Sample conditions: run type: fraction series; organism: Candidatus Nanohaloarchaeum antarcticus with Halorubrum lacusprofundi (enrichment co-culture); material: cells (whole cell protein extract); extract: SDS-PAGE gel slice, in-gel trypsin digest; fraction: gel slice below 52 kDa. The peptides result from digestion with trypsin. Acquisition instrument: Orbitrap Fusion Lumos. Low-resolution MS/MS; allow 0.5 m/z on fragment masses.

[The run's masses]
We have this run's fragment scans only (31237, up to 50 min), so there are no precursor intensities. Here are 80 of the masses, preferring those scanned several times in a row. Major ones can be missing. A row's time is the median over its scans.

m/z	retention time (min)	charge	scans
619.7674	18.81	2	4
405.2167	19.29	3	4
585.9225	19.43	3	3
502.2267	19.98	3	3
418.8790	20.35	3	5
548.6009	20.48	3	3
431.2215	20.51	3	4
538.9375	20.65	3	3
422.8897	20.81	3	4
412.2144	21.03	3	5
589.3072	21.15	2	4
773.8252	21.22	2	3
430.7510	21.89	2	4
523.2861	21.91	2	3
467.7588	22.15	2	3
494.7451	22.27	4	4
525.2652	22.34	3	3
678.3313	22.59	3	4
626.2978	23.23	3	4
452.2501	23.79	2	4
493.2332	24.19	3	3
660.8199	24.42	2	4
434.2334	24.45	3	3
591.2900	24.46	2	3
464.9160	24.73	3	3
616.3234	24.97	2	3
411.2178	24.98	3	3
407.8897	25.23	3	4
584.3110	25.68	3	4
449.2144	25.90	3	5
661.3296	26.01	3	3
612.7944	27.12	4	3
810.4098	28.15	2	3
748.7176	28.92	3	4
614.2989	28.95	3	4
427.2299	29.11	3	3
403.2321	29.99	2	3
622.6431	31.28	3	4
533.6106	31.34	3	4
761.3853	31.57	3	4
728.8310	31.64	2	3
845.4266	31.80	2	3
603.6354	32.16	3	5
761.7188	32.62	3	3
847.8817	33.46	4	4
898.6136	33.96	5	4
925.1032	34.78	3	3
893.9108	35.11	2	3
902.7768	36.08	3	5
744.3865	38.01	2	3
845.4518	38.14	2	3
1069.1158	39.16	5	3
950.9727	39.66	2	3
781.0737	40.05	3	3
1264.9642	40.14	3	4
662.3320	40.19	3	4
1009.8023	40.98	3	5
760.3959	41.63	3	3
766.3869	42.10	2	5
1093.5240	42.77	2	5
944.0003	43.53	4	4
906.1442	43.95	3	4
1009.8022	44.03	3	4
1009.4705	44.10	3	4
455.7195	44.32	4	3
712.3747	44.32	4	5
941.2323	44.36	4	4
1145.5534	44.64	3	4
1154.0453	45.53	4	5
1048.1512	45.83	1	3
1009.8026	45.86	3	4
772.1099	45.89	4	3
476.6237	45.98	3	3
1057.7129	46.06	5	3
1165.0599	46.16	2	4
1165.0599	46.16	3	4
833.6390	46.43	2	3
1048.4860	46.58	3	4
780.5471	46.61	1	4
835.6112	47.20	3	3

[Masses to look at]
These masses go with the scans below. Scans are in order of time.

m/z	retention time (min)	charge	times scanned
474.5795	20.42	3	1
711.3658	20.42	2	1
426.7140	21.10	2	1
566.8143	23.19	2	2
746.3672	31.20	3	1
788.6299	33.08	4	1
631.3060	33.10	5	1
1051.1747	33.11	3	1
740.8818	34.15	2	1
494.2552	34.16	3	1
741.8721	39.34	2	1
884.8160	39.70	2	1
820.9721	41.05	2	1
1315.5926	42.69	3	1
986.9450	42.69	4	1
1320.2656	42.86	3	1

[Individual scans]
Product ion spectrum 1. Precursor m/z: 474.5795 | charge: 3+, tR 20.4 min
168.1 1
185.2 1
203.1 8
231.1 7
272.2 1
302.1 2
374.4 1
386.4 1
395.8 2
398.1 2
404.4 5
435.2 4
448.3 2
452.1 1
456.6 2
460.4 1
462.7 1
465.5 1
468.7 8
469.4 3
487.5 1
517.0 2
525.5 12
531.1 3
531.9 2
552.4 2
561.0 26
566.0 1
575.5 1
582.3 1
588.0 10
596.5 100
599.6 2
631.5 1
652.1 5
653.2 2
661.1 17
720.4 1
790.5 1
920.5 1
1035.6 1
Ranking:
* TEAALEHAGRNPR | secure
Marked peaks: 203.1 -> a2 | 231.1 -> b2 | 302.1 -> b3 | 404.4 -> y7++ | 525.5 -> y9++ | 561.0 -> y10++ | 596.5 -> y11++ | 652.1 -> y12-H2O++ | 661.1 -> y12++

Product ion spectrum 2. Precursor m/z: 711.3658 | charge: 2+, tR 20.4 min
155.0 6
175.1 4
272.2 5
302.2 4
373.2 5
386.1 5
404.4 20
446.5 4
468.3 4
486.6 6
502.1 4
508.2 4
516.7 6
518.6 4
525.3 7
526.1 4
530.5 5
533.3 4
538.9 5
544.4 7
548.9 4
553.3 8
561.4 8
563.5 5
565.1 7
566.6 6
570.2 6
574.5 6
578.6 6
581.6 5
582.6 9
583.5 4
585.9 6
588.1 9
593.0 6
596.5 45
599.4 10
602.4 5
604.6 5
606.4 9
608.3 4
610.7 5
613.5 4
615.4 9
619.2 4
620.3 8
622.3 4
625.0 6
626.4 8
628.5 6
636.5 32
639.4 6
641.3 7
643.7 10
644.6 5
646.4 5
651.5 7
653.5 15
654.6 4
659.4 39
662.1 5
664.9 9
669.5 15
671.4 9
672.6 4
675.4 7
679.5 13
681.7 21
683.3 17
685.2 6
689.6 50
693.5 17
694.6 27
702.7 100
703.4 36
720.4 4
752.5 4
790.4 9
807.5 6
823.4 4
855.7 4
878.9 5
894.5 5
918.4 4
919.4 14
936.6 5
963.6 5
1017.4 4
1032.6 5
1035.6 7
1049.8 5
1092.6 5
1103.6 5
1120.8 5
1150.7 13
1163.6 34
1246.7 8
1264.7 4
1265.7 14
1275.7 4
Same neutral mass as scan 1, in a different charge state and at about the same time. The peaks in common include that scan's b3, y7++ and y11++.
Ranking:
* TEAALEHAGRNPR | secure
Marked peaks: 175.1 -> y1 | 272.2 -> y2 | 302.2 -> b3 | 373.2 -> b4 | 404.4 -> y7++ | 468.3 -> b5-H2O | 596.5 -> y11++ | 599.4 -> y5 | 615.4 -> b6 | 653.5 -> y6-NH3 | 654.6 -> y6-NH3 13C | 702.7 -> precursor-H2O++ | 752.5 -> b7 | 790.4 -> y7-NH3 | 807.5 -> y7 | 823.4 -> b8 | 918.4 -> y8-H2O | 919.4 -> y8-NH3 | 936.6 -> y8 | 1032.6 -> y9-NH3 | 1103.6 -> y10-NH3 | 1150.7 -> b11

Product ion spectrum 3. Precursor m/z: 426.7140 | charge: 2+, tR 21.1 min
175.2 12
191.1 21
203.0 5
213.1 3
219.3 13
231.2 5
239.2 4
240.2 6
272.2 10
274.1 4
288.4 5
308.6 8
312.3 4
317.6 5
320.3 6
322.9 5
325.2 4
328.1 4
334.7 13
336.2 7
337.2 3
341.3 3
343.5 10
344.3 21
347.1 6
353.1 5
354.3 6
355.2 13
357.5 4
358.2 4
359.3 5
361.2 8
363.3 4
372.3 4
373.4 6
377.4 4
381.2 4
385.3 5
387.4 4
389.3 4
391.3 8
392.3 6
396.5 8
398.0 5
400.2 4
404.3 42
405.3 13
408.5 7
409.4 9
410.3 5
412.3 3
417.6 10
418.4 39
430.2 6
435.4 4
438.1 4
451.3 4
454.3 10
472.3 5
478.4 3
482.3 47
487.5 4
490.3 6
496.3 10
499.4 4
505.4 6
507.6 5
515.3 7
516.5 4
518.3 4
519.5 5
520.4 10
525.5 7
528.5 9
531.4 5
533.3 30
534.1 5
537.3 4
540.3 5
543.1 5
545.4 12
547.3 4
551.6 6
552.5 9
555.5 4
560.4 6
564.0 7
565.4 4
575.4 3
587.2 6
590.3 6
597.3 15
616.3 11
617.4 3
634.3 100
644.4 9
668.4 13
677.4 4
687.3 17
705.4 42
Ranking:
* FATEGTAR | probable
Marked peaks: 175.2 -> y1 | 191.1 -> a2 | 219.3 -> b2 | 320.3 -> b3 | 404.3 -> y4 | 405.3 -> y4 13C | 417.6 -> precursor-H2O++ | 533.3 -> y5 | 534.1 -> y5 13C | 616.3 -> y6-H2O | 634.3 -> y6 | 687.3 -> y7-H2O | 705.4 -> y7

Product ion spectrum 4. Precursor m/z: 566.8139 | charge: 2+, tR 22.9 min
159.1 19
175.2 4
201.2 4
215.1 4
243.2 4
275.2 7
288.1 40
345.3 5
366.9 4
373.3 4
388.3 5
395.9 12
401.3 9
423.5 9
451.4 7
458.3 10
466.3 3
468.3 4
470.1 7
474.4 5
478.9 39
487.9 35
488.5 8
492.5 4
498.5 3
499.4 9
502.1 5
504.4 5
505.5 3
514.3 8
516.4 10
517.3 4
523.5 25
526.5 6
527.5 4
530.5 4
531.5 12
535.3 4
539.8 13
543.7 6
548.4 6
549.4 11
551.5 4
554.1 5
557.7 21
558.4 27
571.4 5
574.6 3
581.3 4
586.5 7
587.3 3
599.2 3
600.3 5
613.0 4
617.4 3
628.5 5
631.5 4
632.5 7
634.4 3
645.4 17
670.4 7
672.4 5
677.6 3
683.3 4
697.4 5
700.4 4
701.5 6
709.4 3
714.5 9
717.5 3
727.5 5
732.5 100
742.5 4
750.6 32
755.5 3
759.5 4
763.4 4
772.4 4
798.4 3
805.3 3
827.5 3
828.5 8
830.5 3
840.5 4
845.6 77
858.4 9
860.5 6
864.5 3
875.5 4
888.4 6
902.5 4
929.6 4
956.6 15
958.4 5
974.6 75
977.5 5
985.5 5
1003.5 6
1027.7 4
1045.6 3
Ranking:
* SAELSEQLKK | secure
Marked peaks: 159.1 -> b2 | 275.2 -> y2 | 288.1 -> b3 | 373.3 -> a4 | 388.3 -> y3 | 401.3 -> b4 | 423.5 -> y7++ | 478.9 -> y8-H2O++ | 487.9 -> y8++ | 499.4 -> y4-NH3 | 516.4 -> y4 | 517.3 -> y4 13C | 523.5 -> y9++ | 557.7 -> precursor-H2O++ | 617.4 -> b6 | 645.4 -> y5 | 714.5 -> y6-H2O | 732.5 -> y6 | 827.5 -> y7-H2O | 828.5 -> y7-NH3 | 840.5 -> b8-H2O | 845.6 -> y7 | 858.4 -> b8 | 956.6 -> y8-H2O | 974.6 -> y8 | 1045.6 -> y9

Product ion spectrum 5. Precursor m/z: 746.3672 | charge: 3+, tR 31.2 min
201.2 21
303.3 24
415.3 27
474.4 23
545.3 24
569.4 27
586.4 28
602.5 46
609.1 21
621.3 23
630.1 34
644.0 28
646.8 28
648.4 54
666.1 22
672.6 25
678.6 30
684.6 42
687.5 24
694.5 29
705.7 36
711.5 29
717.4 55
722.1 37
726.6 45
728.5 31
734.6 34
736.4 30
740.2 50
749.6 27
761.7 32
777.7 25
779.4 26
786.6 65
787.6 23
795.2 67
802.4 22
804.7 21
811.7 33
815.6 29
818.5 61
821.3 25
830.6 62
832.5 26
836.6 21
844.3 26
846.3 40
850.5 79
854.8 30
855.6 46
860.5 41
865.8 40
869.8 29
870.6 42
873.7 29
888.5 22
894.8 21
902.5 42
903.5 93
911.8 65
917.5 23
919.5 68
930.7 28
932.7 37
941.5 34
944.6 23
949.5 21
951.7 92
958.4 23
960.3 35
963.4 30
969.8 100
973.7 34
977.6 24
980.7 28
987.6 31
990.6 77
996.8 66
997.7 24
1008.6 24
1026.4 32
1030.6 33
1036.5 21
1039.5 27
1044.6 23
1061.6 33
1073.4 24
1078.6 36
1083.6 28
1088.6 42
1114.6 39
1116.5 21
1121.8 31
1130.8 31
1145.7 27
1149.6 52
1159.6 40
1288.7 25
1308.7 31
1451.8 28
Ranking:
* ADIDYAHYEAHTTYGIIGVK | secure
Marked peaks: 303.3 -> y3 | 415.3 -> b4 | 569.4 -> y6-NH3 | 586.4 -> y6 | 621.3 -> a6 | 644.0 -> b11++ | 646.8 -> y17+++ | 684.6 -> y18+++ | 694.5 -> b12++ | 726.6 -> y13++ | 749.6 -> y7 | 786.6 -> b7 | 787.6 -> b7 13C | 795.2 -> y14++ | 830.6 -> y15++ | 832.5 -> y8-H2O | 850.5 -> y8 | 854.8 -> b15++ | 911.8 -> b16++ | 949.5 -> b8 | 951.7 -> y9 | 969.8 -> y17++ | 996.8 -> b18++ | 1026.4 -> y18++ | 1078.6 -> b9 | 1083.6 -> y19++ | 1088.6 -> y10 | 1149.6 -> b10 | 1159.6 -> y11 | 1288.7 -> y12 | 1451.8 -> y13

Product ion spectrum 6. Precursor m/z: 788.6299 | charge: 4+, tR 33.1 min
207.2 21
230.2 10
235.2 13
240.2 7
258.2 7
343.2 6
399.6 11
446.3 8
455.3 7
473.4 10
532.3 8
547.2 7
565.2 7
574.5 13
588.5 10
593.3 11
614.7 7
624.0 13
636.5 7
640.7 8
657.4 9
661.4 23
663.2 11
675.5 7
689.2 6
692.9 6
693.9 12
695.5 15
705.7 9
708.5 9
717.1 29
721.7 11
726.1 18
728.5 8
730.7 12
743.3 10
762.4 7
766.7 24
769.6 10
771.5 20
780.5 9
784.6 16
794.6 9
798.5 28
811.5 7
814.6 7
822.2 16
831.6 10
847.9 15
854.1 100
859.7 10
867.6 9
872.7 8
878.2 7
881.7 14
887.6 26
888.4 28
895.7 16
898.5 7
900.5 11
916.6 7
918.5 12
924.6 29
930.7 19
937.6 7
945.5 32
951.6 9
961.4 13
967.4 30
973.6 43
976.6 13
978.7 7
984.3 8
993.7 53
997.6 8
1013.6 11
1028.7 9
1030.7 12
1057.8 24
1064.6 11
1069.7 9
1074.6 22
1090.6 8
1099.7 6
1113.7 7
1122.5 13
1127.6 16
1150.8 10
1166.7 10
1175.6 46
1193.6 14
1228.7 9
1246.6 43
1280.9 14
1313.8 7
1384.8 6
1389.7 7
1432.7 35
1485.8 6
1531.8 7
Ranking:
* AYEQTPYGKKPVEEVWATEFHEELDR | secure
Marked peaks: 207.2 -> a2 | 235.2 -> b2 | 473.4 -> y7++ | 532.3 -> y4 | 588.5 -> y9++ | 593.3 -> b5 | 661.4 -> y5 | 705.7 -> y17+++ | 717.1 -> y11++ | 798.5 -> y6 | 854.1 -> y21+++ | 895.7 -> y14++ | 945.5 -> y7 | 993.7 -> y16++ | 1030.7 -> b18-H2O++ | 1057.8 -> y17++ | 1074.6 -> y8 | 1166.7 -> b10 | 1175.6 -> y9 | 1246.6 -> y10 | 1432.7 -> y11 | 1531.8 -> y12

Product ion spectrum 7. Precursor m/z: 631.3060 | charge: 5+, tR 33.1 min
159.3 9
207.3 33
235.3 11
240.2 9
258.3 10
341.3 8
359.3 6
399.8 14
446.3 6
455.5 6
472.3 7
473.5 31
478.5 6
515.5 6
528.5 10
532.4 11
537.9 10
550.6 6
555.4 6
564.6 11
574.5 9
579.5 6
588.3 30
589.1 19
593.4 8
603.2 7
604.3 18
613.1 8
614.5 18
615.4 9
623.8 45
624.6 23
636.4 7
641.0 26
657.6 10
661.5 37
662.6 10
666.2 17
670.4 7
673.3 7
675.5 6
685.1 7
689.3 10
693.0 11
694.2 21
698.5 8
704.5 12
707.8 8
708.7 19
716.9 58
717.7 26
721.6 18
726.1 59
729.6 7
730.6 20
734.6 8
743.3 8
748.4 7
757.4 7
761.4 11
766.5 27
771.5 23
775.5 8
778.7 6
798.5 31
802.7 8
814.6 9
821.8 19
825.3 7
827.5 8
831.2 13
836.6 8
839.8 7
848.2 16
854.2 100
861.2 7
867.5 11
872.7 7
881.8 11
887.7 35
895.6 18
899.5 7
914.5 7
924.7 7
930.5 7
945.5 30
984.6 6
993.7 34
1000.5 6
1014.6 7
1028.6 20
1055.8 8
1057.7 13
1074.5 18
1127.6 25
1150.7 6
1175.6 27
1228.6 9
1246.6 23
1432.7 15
Ranking:
* AYEQTPYGKKPVEEVWATEFHEELDR isolated at M+1 | secure
Marked peaks: 399.8 -> y6++ | 473.5 -> y7++ | 532.4 -> y4 | 537.9 -> y8++ | 588.3 -> y9++ | 593.4 -> b5 | 623.8 -> y10++ | 661.5 -> y5 | 662.6 -> y5 13C | 673.3 -> b6-NH3 | 716.9 -> y11++ | 766.5 -> y12++ | 798.5 -> y6 | 821.8 -> y20+++ or y13-H2O++ | 831.2 -> y13++ or b21+++ | 854.2 -> y21+++ | 887.7 -> y22+++ | 895.6 -> y14++ | 945.5 -> y7 | 984.6 -> y16-H2O++ | 993.7 -> y16++ | 1057.7 -> y17++ | 1074.5 -> y8 | 1175.6 -> y9 | 1228.6 -> y10-H2O | 1246.6 -> y10 | 1432.7 -> y11

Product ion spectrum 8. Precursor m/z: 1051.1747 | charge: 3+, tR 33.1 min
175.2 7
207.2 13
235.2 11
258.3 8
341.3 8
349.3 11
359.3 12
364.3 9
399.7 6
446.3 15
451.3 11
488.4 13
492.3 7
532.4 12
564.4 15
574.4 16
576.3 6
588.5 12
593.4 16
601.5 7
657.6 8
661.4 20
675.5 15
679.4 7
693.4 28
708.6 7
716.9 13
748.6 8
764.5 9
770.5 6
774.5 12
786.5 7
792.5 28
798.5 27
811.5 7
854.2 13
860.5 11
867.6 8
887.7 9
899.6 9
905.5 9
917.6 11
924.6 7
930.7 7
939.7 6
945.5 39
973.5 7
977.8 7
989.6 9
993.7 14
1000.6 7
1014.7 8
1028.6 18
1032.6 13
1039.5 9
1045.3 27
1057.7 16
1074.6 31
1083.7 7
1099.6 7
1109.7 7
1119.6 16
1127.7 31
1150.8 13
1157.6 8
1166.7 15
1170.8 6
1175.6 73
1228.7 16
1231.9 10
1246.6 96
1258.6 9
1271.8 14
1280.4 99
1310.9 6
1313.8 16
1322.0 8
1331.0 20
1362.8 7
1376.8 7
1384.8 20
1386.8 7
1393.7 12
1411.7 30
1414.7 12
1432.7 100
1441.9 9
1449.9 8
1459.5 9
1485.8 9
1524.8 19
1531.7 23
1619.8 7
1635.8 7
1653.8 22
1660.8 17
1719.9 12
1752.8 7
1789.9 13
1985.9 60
Same neutral mass as scan 6, in a different charge state and at about the same time. Recurring here: that scan's y9++, y10, y11, y11++, y12, y16++, y17++ and y21+++.
Ranking:
* AYEQTPYGKKPVEEVWATEFHEELDR | secure
Marked peaks: 175.2 -> y1 | 207.2 -> a2 | 235.2 -> b2 | 364.3 -> b3 | 399.7 -> y6++ | 492.3 -> b4 | 532.4 -> y4 | 576.3 -> b5-NH3 | 588.5 -> y9++ | 593.4 -> b5 | 661.4 -> y5 | 693.4 -> b18+++ | 716.9 -> y11++ | 798.5 -> y6 | 854.2 -> y21+++ | 860.5 -> b15++ | 887.7 -> y22+++ | 945.5 -> y7 | 973.5 -> y24+++ | 993.7 -> y16++ | 1039.5 -> b18++ | 1045.3 -> precursor-H2O+++ | 1057.7 -> y17++ | 1074.6 -> y8 | 1157.6 -> y9-H2O | 1166.7 -> b10 | 1175.6 -> y9 | 1228.7 -> y10-H2O | 1231.9 -> y20++ | 1246.6 -> y10 | 1280.4 -> y21++ | 1310.9 -> b22++ | 1331.0 -> y22++ | 1362.8 -> b12 | 1414.7 -> y11-H2O | 1432.7 -> y11 | 1459.5 -> y24++ | 1531.7 -> y12 | 1660.8 -> y13 | 1719.9 -> b15 | 1789.9 -> y14 | 1985.9 -> y16

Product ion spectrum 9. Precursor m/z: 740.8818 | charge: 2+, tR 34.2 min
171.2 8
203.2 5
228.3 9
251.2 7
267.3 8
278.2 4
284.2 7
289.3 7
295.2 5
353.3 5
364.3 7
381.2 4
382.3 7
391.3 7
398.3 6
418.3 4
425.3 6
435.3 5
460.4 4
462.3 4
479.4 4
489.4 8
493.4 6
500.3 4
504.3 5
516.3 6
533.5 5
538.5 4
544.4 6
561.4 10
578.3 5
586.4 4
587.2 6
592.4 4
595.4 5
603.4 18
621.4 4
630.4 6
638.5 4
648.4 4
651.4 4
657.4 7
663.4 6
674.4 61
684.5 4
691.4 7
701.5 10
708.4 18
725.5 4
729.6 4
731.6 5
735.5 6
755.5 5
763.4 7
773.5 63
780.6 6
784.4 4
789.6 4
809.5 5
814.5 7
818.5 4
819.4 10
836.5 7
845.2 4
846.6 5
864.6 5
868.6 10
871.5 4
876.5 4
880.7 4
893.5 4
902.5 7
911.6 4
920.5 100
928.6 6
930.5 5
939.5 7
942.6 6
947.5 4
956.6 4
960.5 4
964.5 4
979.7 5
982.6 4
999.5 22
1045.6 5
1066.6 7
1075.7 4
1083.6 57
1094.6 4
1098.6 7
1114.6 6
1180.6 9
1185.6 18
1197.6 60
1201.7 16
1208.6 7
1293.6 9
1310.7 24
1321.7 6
Ranking:
* AVLNYFVANAENR | secure
Marked peaks: 171.2 -> b2 | 284.2 -> b3 | 289.3 -> y2 | 381.2 -> b4-NH3 | 398.3 -> b4 | 418.3 -> y3 | 489.4 -> y4 | 544.4 -> b5-NH3 | 561.4 -> b5 | 586.4 -> y5-NH3 | 603.4 -> y5 | 674.4 -> y6 | 691.4 -> b6-NH3 | 708.4 -> b6 | 755.5 -> y7-H2O | 773.5 -> y7 | 789.6 -> b7-H2O | 902.5 -> y8-H2O | 920.5 -> y8 | 1045.6 -> b10-H2O | 1066.6 -> y9-NH3 | 1083.6 -> y9 | 1180.6 -> y10-NH3 | 1197.6 -> y10 | 1293.6 -> y11-NH3 | 1310.7 -> y11

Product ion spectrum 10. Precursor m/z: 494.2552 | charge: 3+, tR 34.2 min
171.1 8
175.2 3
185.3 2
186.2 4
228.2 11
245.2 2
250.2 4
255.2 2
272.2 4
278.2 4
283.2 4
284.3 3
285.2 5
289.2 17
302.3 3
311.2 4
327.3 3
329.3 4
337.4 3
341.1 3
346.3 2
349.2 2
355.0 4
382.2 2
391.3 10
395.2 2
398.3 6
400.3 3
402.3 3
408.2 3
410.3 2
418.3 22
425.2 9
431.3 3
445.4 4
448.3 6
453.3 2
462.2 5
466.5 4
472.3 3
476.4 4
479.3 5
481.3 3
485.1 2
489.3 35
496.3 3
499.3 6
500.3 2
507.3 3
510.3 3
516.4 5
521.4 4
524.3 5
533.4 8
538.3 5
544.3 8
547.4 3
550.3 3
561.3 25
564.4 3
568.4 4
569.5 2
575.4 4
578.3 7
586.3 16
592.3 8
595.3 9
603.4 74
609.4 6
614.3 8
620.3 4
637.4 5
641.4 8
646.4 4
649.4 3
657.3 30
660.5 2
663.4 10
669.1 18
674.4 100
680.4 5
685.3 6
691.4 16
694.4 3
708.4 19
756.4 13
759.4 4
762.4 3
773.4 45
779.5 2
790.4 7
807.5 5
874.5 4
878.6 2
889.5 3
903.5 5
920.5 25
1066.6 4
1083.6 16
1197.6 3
Same neutral mass as scan 9, at another charge and at about the same time. Shared peaks include scan 9's y3, y4, y5, y6, y7, y8, y9 and y10.
Ranking:
* AVLNYFVANAENR | secure
Marked peaks: 171.1 -> b2 | 175.2 -> y1 | 289.2 -> y2 | 398.3 -> b4 | 400.3 -> y3-H2O | 418.3 -> y3 | 489.3 -> y4 | 533.4 -> a5 or y9-H2O++ | 544.3 -> b5-NH3 | 561.3 -> b5 | 586.3 -> y5-NH3 | 603.4 -> y5 | 657.3 -> y6-NH3 | 674.4 -> y6 | 691.4 -> b6-NH3 | 708.4 -> b6 | 756.4 -> y7-NH3 | 773.4 -> y7 | 807.5 -> b7 | 878.6 -> b8 | 920.5 -> y8 | 1083.6 -> y9 | 1197.6 -> y10

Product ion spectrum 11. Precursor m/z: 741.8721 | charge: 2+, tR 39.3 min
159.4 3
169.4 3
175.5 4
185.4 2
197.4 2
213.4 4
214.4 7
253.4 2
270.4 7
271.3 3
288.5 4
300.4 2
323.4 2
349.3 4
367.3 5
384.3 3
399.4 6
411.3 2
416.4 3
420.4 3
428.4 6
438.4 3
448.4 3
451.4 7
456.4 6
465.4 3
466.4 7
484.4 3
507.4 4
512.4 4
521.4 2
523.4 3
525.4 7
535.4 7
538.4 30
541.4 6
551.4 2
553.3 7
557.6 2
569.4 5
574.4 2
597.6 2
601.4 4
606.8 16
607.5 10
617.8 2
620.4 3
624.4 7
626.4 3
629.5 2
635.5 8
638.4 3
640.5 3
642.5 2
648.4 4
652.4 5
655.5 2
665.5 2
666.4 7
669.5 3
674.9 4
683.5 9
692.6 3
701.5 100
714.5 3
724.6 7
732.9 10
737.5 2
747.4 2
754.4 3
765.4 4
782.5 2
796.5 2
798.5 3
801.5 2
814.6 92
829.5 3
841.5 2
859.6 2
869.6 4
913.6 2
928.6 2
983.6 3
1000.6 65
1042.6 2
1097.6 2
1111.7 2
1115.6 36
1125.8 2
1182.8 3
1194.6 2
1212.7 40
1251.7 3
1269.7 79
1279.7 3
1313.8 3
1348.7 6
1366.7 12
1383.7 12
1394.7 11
Ranking:
* VNGPDWLYSYLR | secure
Marked peaks: 270.4 -> y2-H2O | 451.4 -> y3 | 465.4 -> b5-H2O | 521.4 -> y4-NH3 | 538.4 -> y4 | 606.8 -> y9++ | 635.5 -> y10++ | 652.4 -> b6-NH3 | 669.5 -> b6 | 683.5 -> y5-H2O or y11-H2O++ | 701.5 -> y5 | 732.9 -> precursor-H2O++ | 765.4 -> b7-NH3 | 782.5 -> b7 | 796.5 -> y6-H2O | 814.6 -> y6 | 928.6 -> b8-NH3 | 983.6 -> y7-NH3 | 1000.6 -> y7 | 1097.6 -> y8-H2O | 1115.6 -> y8 | 1194.6 -> y9-H2O | 1212.7 -> y9 | 1251.7 -> y10-H2O | 1269.7 -> y10 | 1366.7 -> y11-NH3 | 1383.7 -> y11

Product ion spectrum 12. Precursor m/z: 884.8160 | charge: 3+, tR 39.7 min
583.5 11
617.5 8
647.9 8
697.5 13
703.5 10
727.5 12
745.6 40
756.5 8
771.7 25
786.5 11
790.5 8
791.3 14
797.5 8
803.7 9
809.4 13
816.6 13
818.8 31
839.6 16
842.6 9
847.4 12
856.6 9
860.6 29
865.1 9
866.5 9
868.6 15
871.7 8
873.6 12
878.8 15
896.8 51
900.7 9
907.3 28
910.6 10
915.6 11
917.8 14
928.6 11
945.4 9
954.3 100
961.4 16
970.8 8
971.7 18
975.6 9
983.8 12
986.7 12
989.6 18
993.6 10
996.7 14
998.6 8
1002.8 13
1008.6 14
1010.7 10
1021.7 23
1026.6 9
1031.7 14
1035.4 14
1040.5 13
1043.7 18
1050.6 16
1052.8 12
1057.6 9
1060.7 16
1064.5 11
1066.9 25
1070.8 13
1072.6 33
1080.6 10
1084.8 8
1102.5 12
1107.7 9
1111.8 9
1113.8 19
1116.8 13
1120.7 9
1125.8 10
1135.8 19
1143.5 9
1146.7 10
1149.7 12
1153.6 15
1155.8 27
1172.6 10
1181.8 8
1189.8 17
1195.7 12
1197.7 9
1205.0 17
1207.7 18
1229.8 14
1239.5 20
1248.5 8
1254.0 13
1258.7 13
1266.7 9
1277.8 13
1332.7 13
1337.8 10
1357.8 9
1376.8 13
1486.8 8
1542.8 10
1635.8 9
Ranking:
* LLREVVEAVREVWPDDQPVFVR isolated at M+1 | secure
Marked peaks: 583.5 -> b10++ or a5 | 617.5 -> y5 | 697.5 -> b12++ | 745.6 -> y6 | 790.5 -> b13++ | 839.6 -> b7 | 860.6 -> y7 | 871.7 -> y14++ | 878.8 -> precursor-H2O+++ | 896.8 -> b15++ | 907.3 -> y15++ | 910.6 -> b8 | 954.3 -> b16++ | 971.7 -> y16++ | 975.6 -> y8 | 1066.9 -> b18++ | 1070.8 -> y18++ | 1072.6 -> y9 | 1189.8 -> b20++ | 1239.5 -> b21++ | 1258.7 -> y10 | 1357.8 -> y11 | 1486.8 -> y12

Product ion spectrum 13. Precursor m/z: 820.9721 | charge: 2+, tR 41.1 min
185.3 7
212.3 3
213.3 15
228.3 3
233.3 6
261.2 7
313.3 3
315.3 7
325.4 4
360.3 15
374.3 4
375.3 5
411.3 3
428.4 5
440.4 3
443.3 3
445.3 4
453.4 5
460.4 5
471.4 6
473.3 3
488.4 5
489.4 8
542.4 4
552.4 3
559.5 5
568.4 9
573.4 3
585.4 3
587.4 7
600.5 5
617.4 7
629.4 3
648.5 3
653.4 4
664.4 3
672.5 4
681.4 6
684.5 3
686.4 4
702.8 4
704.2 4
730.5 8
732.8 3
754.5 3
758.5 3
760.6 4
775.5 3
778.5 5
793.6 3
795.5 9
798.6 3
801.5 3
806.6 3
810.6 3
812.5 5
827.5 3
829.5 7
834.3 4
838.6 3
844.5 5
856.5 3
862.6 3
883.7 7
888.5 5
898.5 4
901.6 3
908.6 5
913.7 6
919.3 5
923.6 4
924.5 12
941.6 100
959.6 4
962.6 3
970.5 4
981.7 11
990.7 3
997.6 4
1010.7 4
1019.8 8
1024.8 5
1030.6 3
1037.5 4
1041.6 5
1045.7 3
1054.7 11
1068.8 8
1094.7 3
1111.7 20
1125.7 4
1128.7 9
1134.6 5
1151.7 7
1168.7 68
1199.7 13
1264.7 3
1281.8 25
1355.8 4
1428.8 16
Ranking:
* VLFLGGLPNLQDLNK | secure
Marked peaks: 185.3 -> a2 | 213.3 -> b2 | 261.2 -> y2 | 360.3 -> b3 | 374.3 -> y3 | 445.3 -> a4 | 473.3 -> b4 | 489.4 -> y4 | 559.5 -> a6 | 587.4 -> b6 | 600.5 -> y5-NH3 | 617.4 -> y5 | 672.5 -> a7 | 730.5 -> y6 | 827.5 -> y7-NH3 | 844.5 -> y7 | 923.6 -> y8-H2O | 924.5 -> y8-NH3 | 941.6 -> y8 | 1024.8 -> b10 | 1054.7 -> y9 | 1094.7 -> y10-NH3 | 1111.7 -> y10 | 1151.7 -> y11-NH3 | 1168.7 -> y11 | 1264.7 -> y12-NH3 | 1281.8 -> y12 | 1428.8 -> y13

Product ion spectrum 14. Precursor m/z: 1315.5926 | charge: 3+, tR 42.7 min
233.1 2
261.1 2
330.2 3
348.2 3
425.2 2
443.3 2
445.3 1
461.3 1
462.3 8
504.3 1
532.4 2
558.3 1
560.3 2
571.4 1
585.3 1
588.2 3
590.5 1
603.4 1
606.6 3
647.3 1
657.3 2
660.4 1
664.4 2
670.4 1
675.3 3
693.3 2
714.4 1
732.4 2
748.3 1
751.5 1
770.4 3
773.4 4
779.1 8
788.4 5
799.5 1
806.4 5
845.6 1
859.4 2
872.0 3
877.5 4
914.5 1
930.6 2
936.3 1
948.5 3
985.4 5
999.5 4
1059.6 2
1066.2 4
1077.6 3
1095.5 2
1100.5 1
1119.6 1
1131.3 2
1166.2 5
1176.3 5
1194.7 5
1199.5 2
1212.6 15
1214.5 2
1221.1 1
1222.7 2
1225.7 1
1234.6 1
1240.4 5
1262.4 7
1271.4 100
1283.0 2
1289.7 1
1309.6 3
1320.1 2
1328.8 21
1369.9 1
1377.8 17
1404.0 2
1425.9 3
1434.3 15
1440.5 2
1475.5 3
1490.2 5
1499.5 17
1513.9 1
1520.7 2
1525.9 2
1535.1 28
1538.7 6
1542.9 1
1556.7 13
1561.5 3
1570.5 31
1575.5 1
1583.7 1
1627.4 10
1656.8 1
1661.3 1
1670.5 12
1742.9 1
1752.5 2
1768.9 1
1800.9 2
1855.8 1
Ranking:
* ETDPYSLAAEIVDPIAEC[+57.0215]VEADGGDDGRPEPVDRDAT | secure
Marked peaks: 443.3 -> b4 | 462.3 -> y4 | 560.3 -> y5-NH3 | 588.2 -> b5-H2O | 664.4 -> y12++ | 675.3 -> b6-H2O | 773.4 -> y7 | 779.1 -> y15++ | 788.4 -> b7-H2O | 806.4 -> b7 | 859.4 -> b8-H2O | 872.0 -> y17++ | 877.5 -> b8 | 948.5 -> b9 | 999.5 -> y9 | 1059.6 -> b10-H2O | 1066.2 -> y20++ | 1077.6 -> b10 | 1166.2 -> y22++ | 1212.6 -> y11 | 1271.4 -> y24++ | 1328.8 -> y25++ | 1490.2 -> y28-H2O++ | 1499.5 -> y28++ | 1535.1 -> y29++ | 1538.7 -> y15-H2O | 1556.7 -> y15 | 1570.5 -> y30++ | 1670.5 -> y32++

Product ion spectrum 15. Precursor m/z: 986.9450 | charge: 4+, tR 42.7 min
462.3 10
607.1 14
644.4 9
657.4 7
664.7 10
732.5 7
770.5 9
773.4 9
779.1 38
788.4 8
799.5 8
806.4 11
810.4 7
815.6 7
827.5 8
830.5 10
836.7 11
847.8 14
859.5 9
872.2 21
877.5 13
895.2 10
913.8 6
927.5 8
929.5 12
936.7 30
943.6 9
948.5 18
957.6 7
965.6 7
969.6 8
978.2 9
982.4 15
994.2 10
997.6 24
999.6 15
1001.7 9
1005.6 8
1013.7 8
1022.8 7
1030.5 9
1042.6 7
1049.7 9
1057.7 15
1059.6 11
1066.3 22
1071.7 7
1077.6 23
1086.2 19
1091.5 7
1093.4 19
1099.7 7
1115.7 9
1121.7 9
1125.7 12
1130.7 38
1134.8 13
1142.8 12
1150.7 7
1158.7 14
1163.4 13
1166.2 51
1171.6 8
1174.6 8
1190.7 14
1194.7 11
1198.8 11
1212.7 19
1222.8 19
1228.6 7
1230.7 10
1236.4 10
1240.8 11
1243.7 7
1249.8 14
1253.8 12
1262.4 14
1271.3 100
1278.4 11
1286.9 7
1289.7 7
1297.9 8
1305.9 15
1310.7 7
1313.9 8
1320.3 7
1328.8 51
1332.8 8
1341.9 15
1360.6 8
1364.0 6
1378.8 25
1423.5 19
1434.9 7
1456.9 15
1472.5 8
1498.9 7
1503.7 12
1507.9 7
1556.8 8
Same neutral mass as scan 14, in a different charge state and at about the same time. The peaks in common include scan 14's y9, y11, y15, y15++, y20++, y22++, y24++ and y25++.
Ranking:
* ETDPYSLAAEIVDPIAEC[+57.0215]VEADGGDDGRPEPVDRDAT | secure
Marked peaks: 462.3 -> y4 | 607.1 -> y11++ | 773.4 -> y7 | 779.1 -> y15++ | 788.4 -> b7-H2O | 806.4 -> b7 | 836.7 -> y16++ | 859.5 -> b8-H2O | 877.5 -> b8 | 927.5 -> y18-H2O++ | 936.7 -> y18++ | 948.5 -> b9 | 999.6 -> y9 | 1059.6 -> b10-H2O | 1066.3 -> y20++ | 1077.6 -> b10 | 1130.7 -> y21++ | 1166.2 -> y22++ | 1190.7 -> b11 | 1212.7 -> y11 | 1222.8 -> y23++ | 1271.3 -> y24++ | 1289.7 -> b12 | 1310.7 -> y12-NH3 | 1328.8 -> y25++ | 1434.9 -> y27++ | 1556.8 -> y15

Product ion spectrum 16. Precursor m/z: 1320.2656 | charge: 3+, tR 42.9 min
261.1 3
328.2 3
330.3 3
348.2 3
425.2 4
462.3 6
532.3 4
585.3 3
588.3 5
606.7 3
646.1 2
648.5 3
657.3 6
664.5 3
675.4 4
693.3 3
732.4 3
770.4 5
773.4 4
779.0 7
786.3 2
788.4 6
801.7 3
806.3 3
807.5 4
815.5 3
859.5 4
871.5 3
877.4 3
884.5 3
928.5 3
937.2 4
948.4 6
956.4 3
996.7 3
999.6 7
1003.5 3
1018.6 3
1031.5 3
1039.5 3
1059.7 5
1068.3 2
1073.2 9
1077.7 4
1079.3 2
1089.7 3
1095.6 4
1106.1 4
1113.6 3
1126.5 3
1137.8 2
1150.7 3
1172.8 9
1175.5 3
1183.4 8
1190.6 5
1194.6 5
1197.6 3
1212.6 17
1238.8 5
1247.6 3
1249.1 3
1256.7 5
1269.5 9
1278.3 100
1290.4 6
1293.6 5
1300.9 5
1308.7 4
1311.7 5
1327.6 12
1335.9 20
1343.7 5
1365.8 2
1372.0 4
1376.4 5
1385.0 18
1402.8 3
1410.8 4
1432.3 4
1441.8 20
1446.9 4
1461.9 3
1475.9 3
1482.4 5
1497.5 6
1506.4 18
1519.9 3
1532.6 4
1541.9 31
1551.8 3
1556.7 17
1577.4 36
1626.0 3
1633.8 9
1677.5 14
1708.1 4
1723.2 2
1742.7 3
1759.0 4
Ranking:
* ETDPYSLAAEIVDPIAEC[+57.0215]VE[+14.0157]ADGGDDGRPEPVDRDAT | uncertain
* ETDPYSLAAEIVDPIAEC[+57.0215]VEAD[+14.0157]GGDDGRPEPVDRDAT | outside chance
* ETDPYSLAAEIVDPIAE[+14.0157]C[+57.0215]VEADGGDDGRPEPVDRDAT | outside chance
Localization is not certain.
Marked peaks under the best match: 425.2 -> b4-H2O | 462.3 -> y4 | 588.3 -> b5-H2O | 693.3 -> b6 | 773.4 -> y7 | 788.4 -> b7-H2O | 806.3 -> b7 | 877.4 -> b8 | 884.5 -> y8-H2O | 948.4 -> b9 | 999.6 -> y9 | 1073.2 -> y20++ | 1172.8 -> y22++ or y33+++ | 1190.6 -> b11 | 1212.6 -> y11 | 1269.5 -> y24-NH3++ or y24-H2O++ | 1278.3 -> y24++ | 1327.6 -> y12 | 1335.9 -> y25++ | 1385.0 -> y26++ | 1441.8 -> y27++ | 1506.4 -> y28++ | 1541.9 -> y29++ | 1556.7 -> y15 | 1577.4 -> y30++ | 1677.5 -> y32++ | 1742.7 -> y17 | 1759.0 -> y33++

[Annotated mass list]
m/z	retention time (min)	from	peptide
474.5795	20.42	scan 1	TEAALEHAGRNPR
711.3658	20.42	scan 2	TEAALEHAGRNPR
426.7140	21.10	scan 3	FATEGTAR
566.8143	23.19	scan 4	SAELSEQLKK
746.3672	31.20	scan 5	ADIDYAHYEAHTTYGIIGVK
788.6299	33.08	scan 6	AYEQTPYGKKPVEEVWATEFHEELDR
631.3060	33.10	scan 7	AYEQTPYGKKPVEEVWATEFHEELDR isolated at M+1
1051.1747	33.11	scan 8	AYEQTPYGKKPVEEVWATEFHEELDR
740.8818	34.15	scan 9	AVLNYFVANAENR
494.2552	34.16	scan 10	AVLNYFVANAENR
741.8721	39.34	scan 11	VNGPDWLYSYLR
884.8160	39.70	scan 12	LLREVVEAVREVWPDDQPVFVR isolated at M+1
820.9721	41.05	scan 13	VLFLGGLPNLQDLNK
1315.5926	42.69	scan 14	ETDPYSLAAEIVDPIAEC[+57.0215]VEADGGDDGRPEPVDRDAT
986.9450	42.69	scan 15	ETDPYSLAAEIVDPIAEC[+57.0215]VEADGGDDGRPEPVDRDAT
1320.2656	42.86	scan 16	ETDPYSLAAEIVDPIAEC[+57.0215]VE[+14.0157]ADGGDDGRPEPVDRDAT (site uncertain)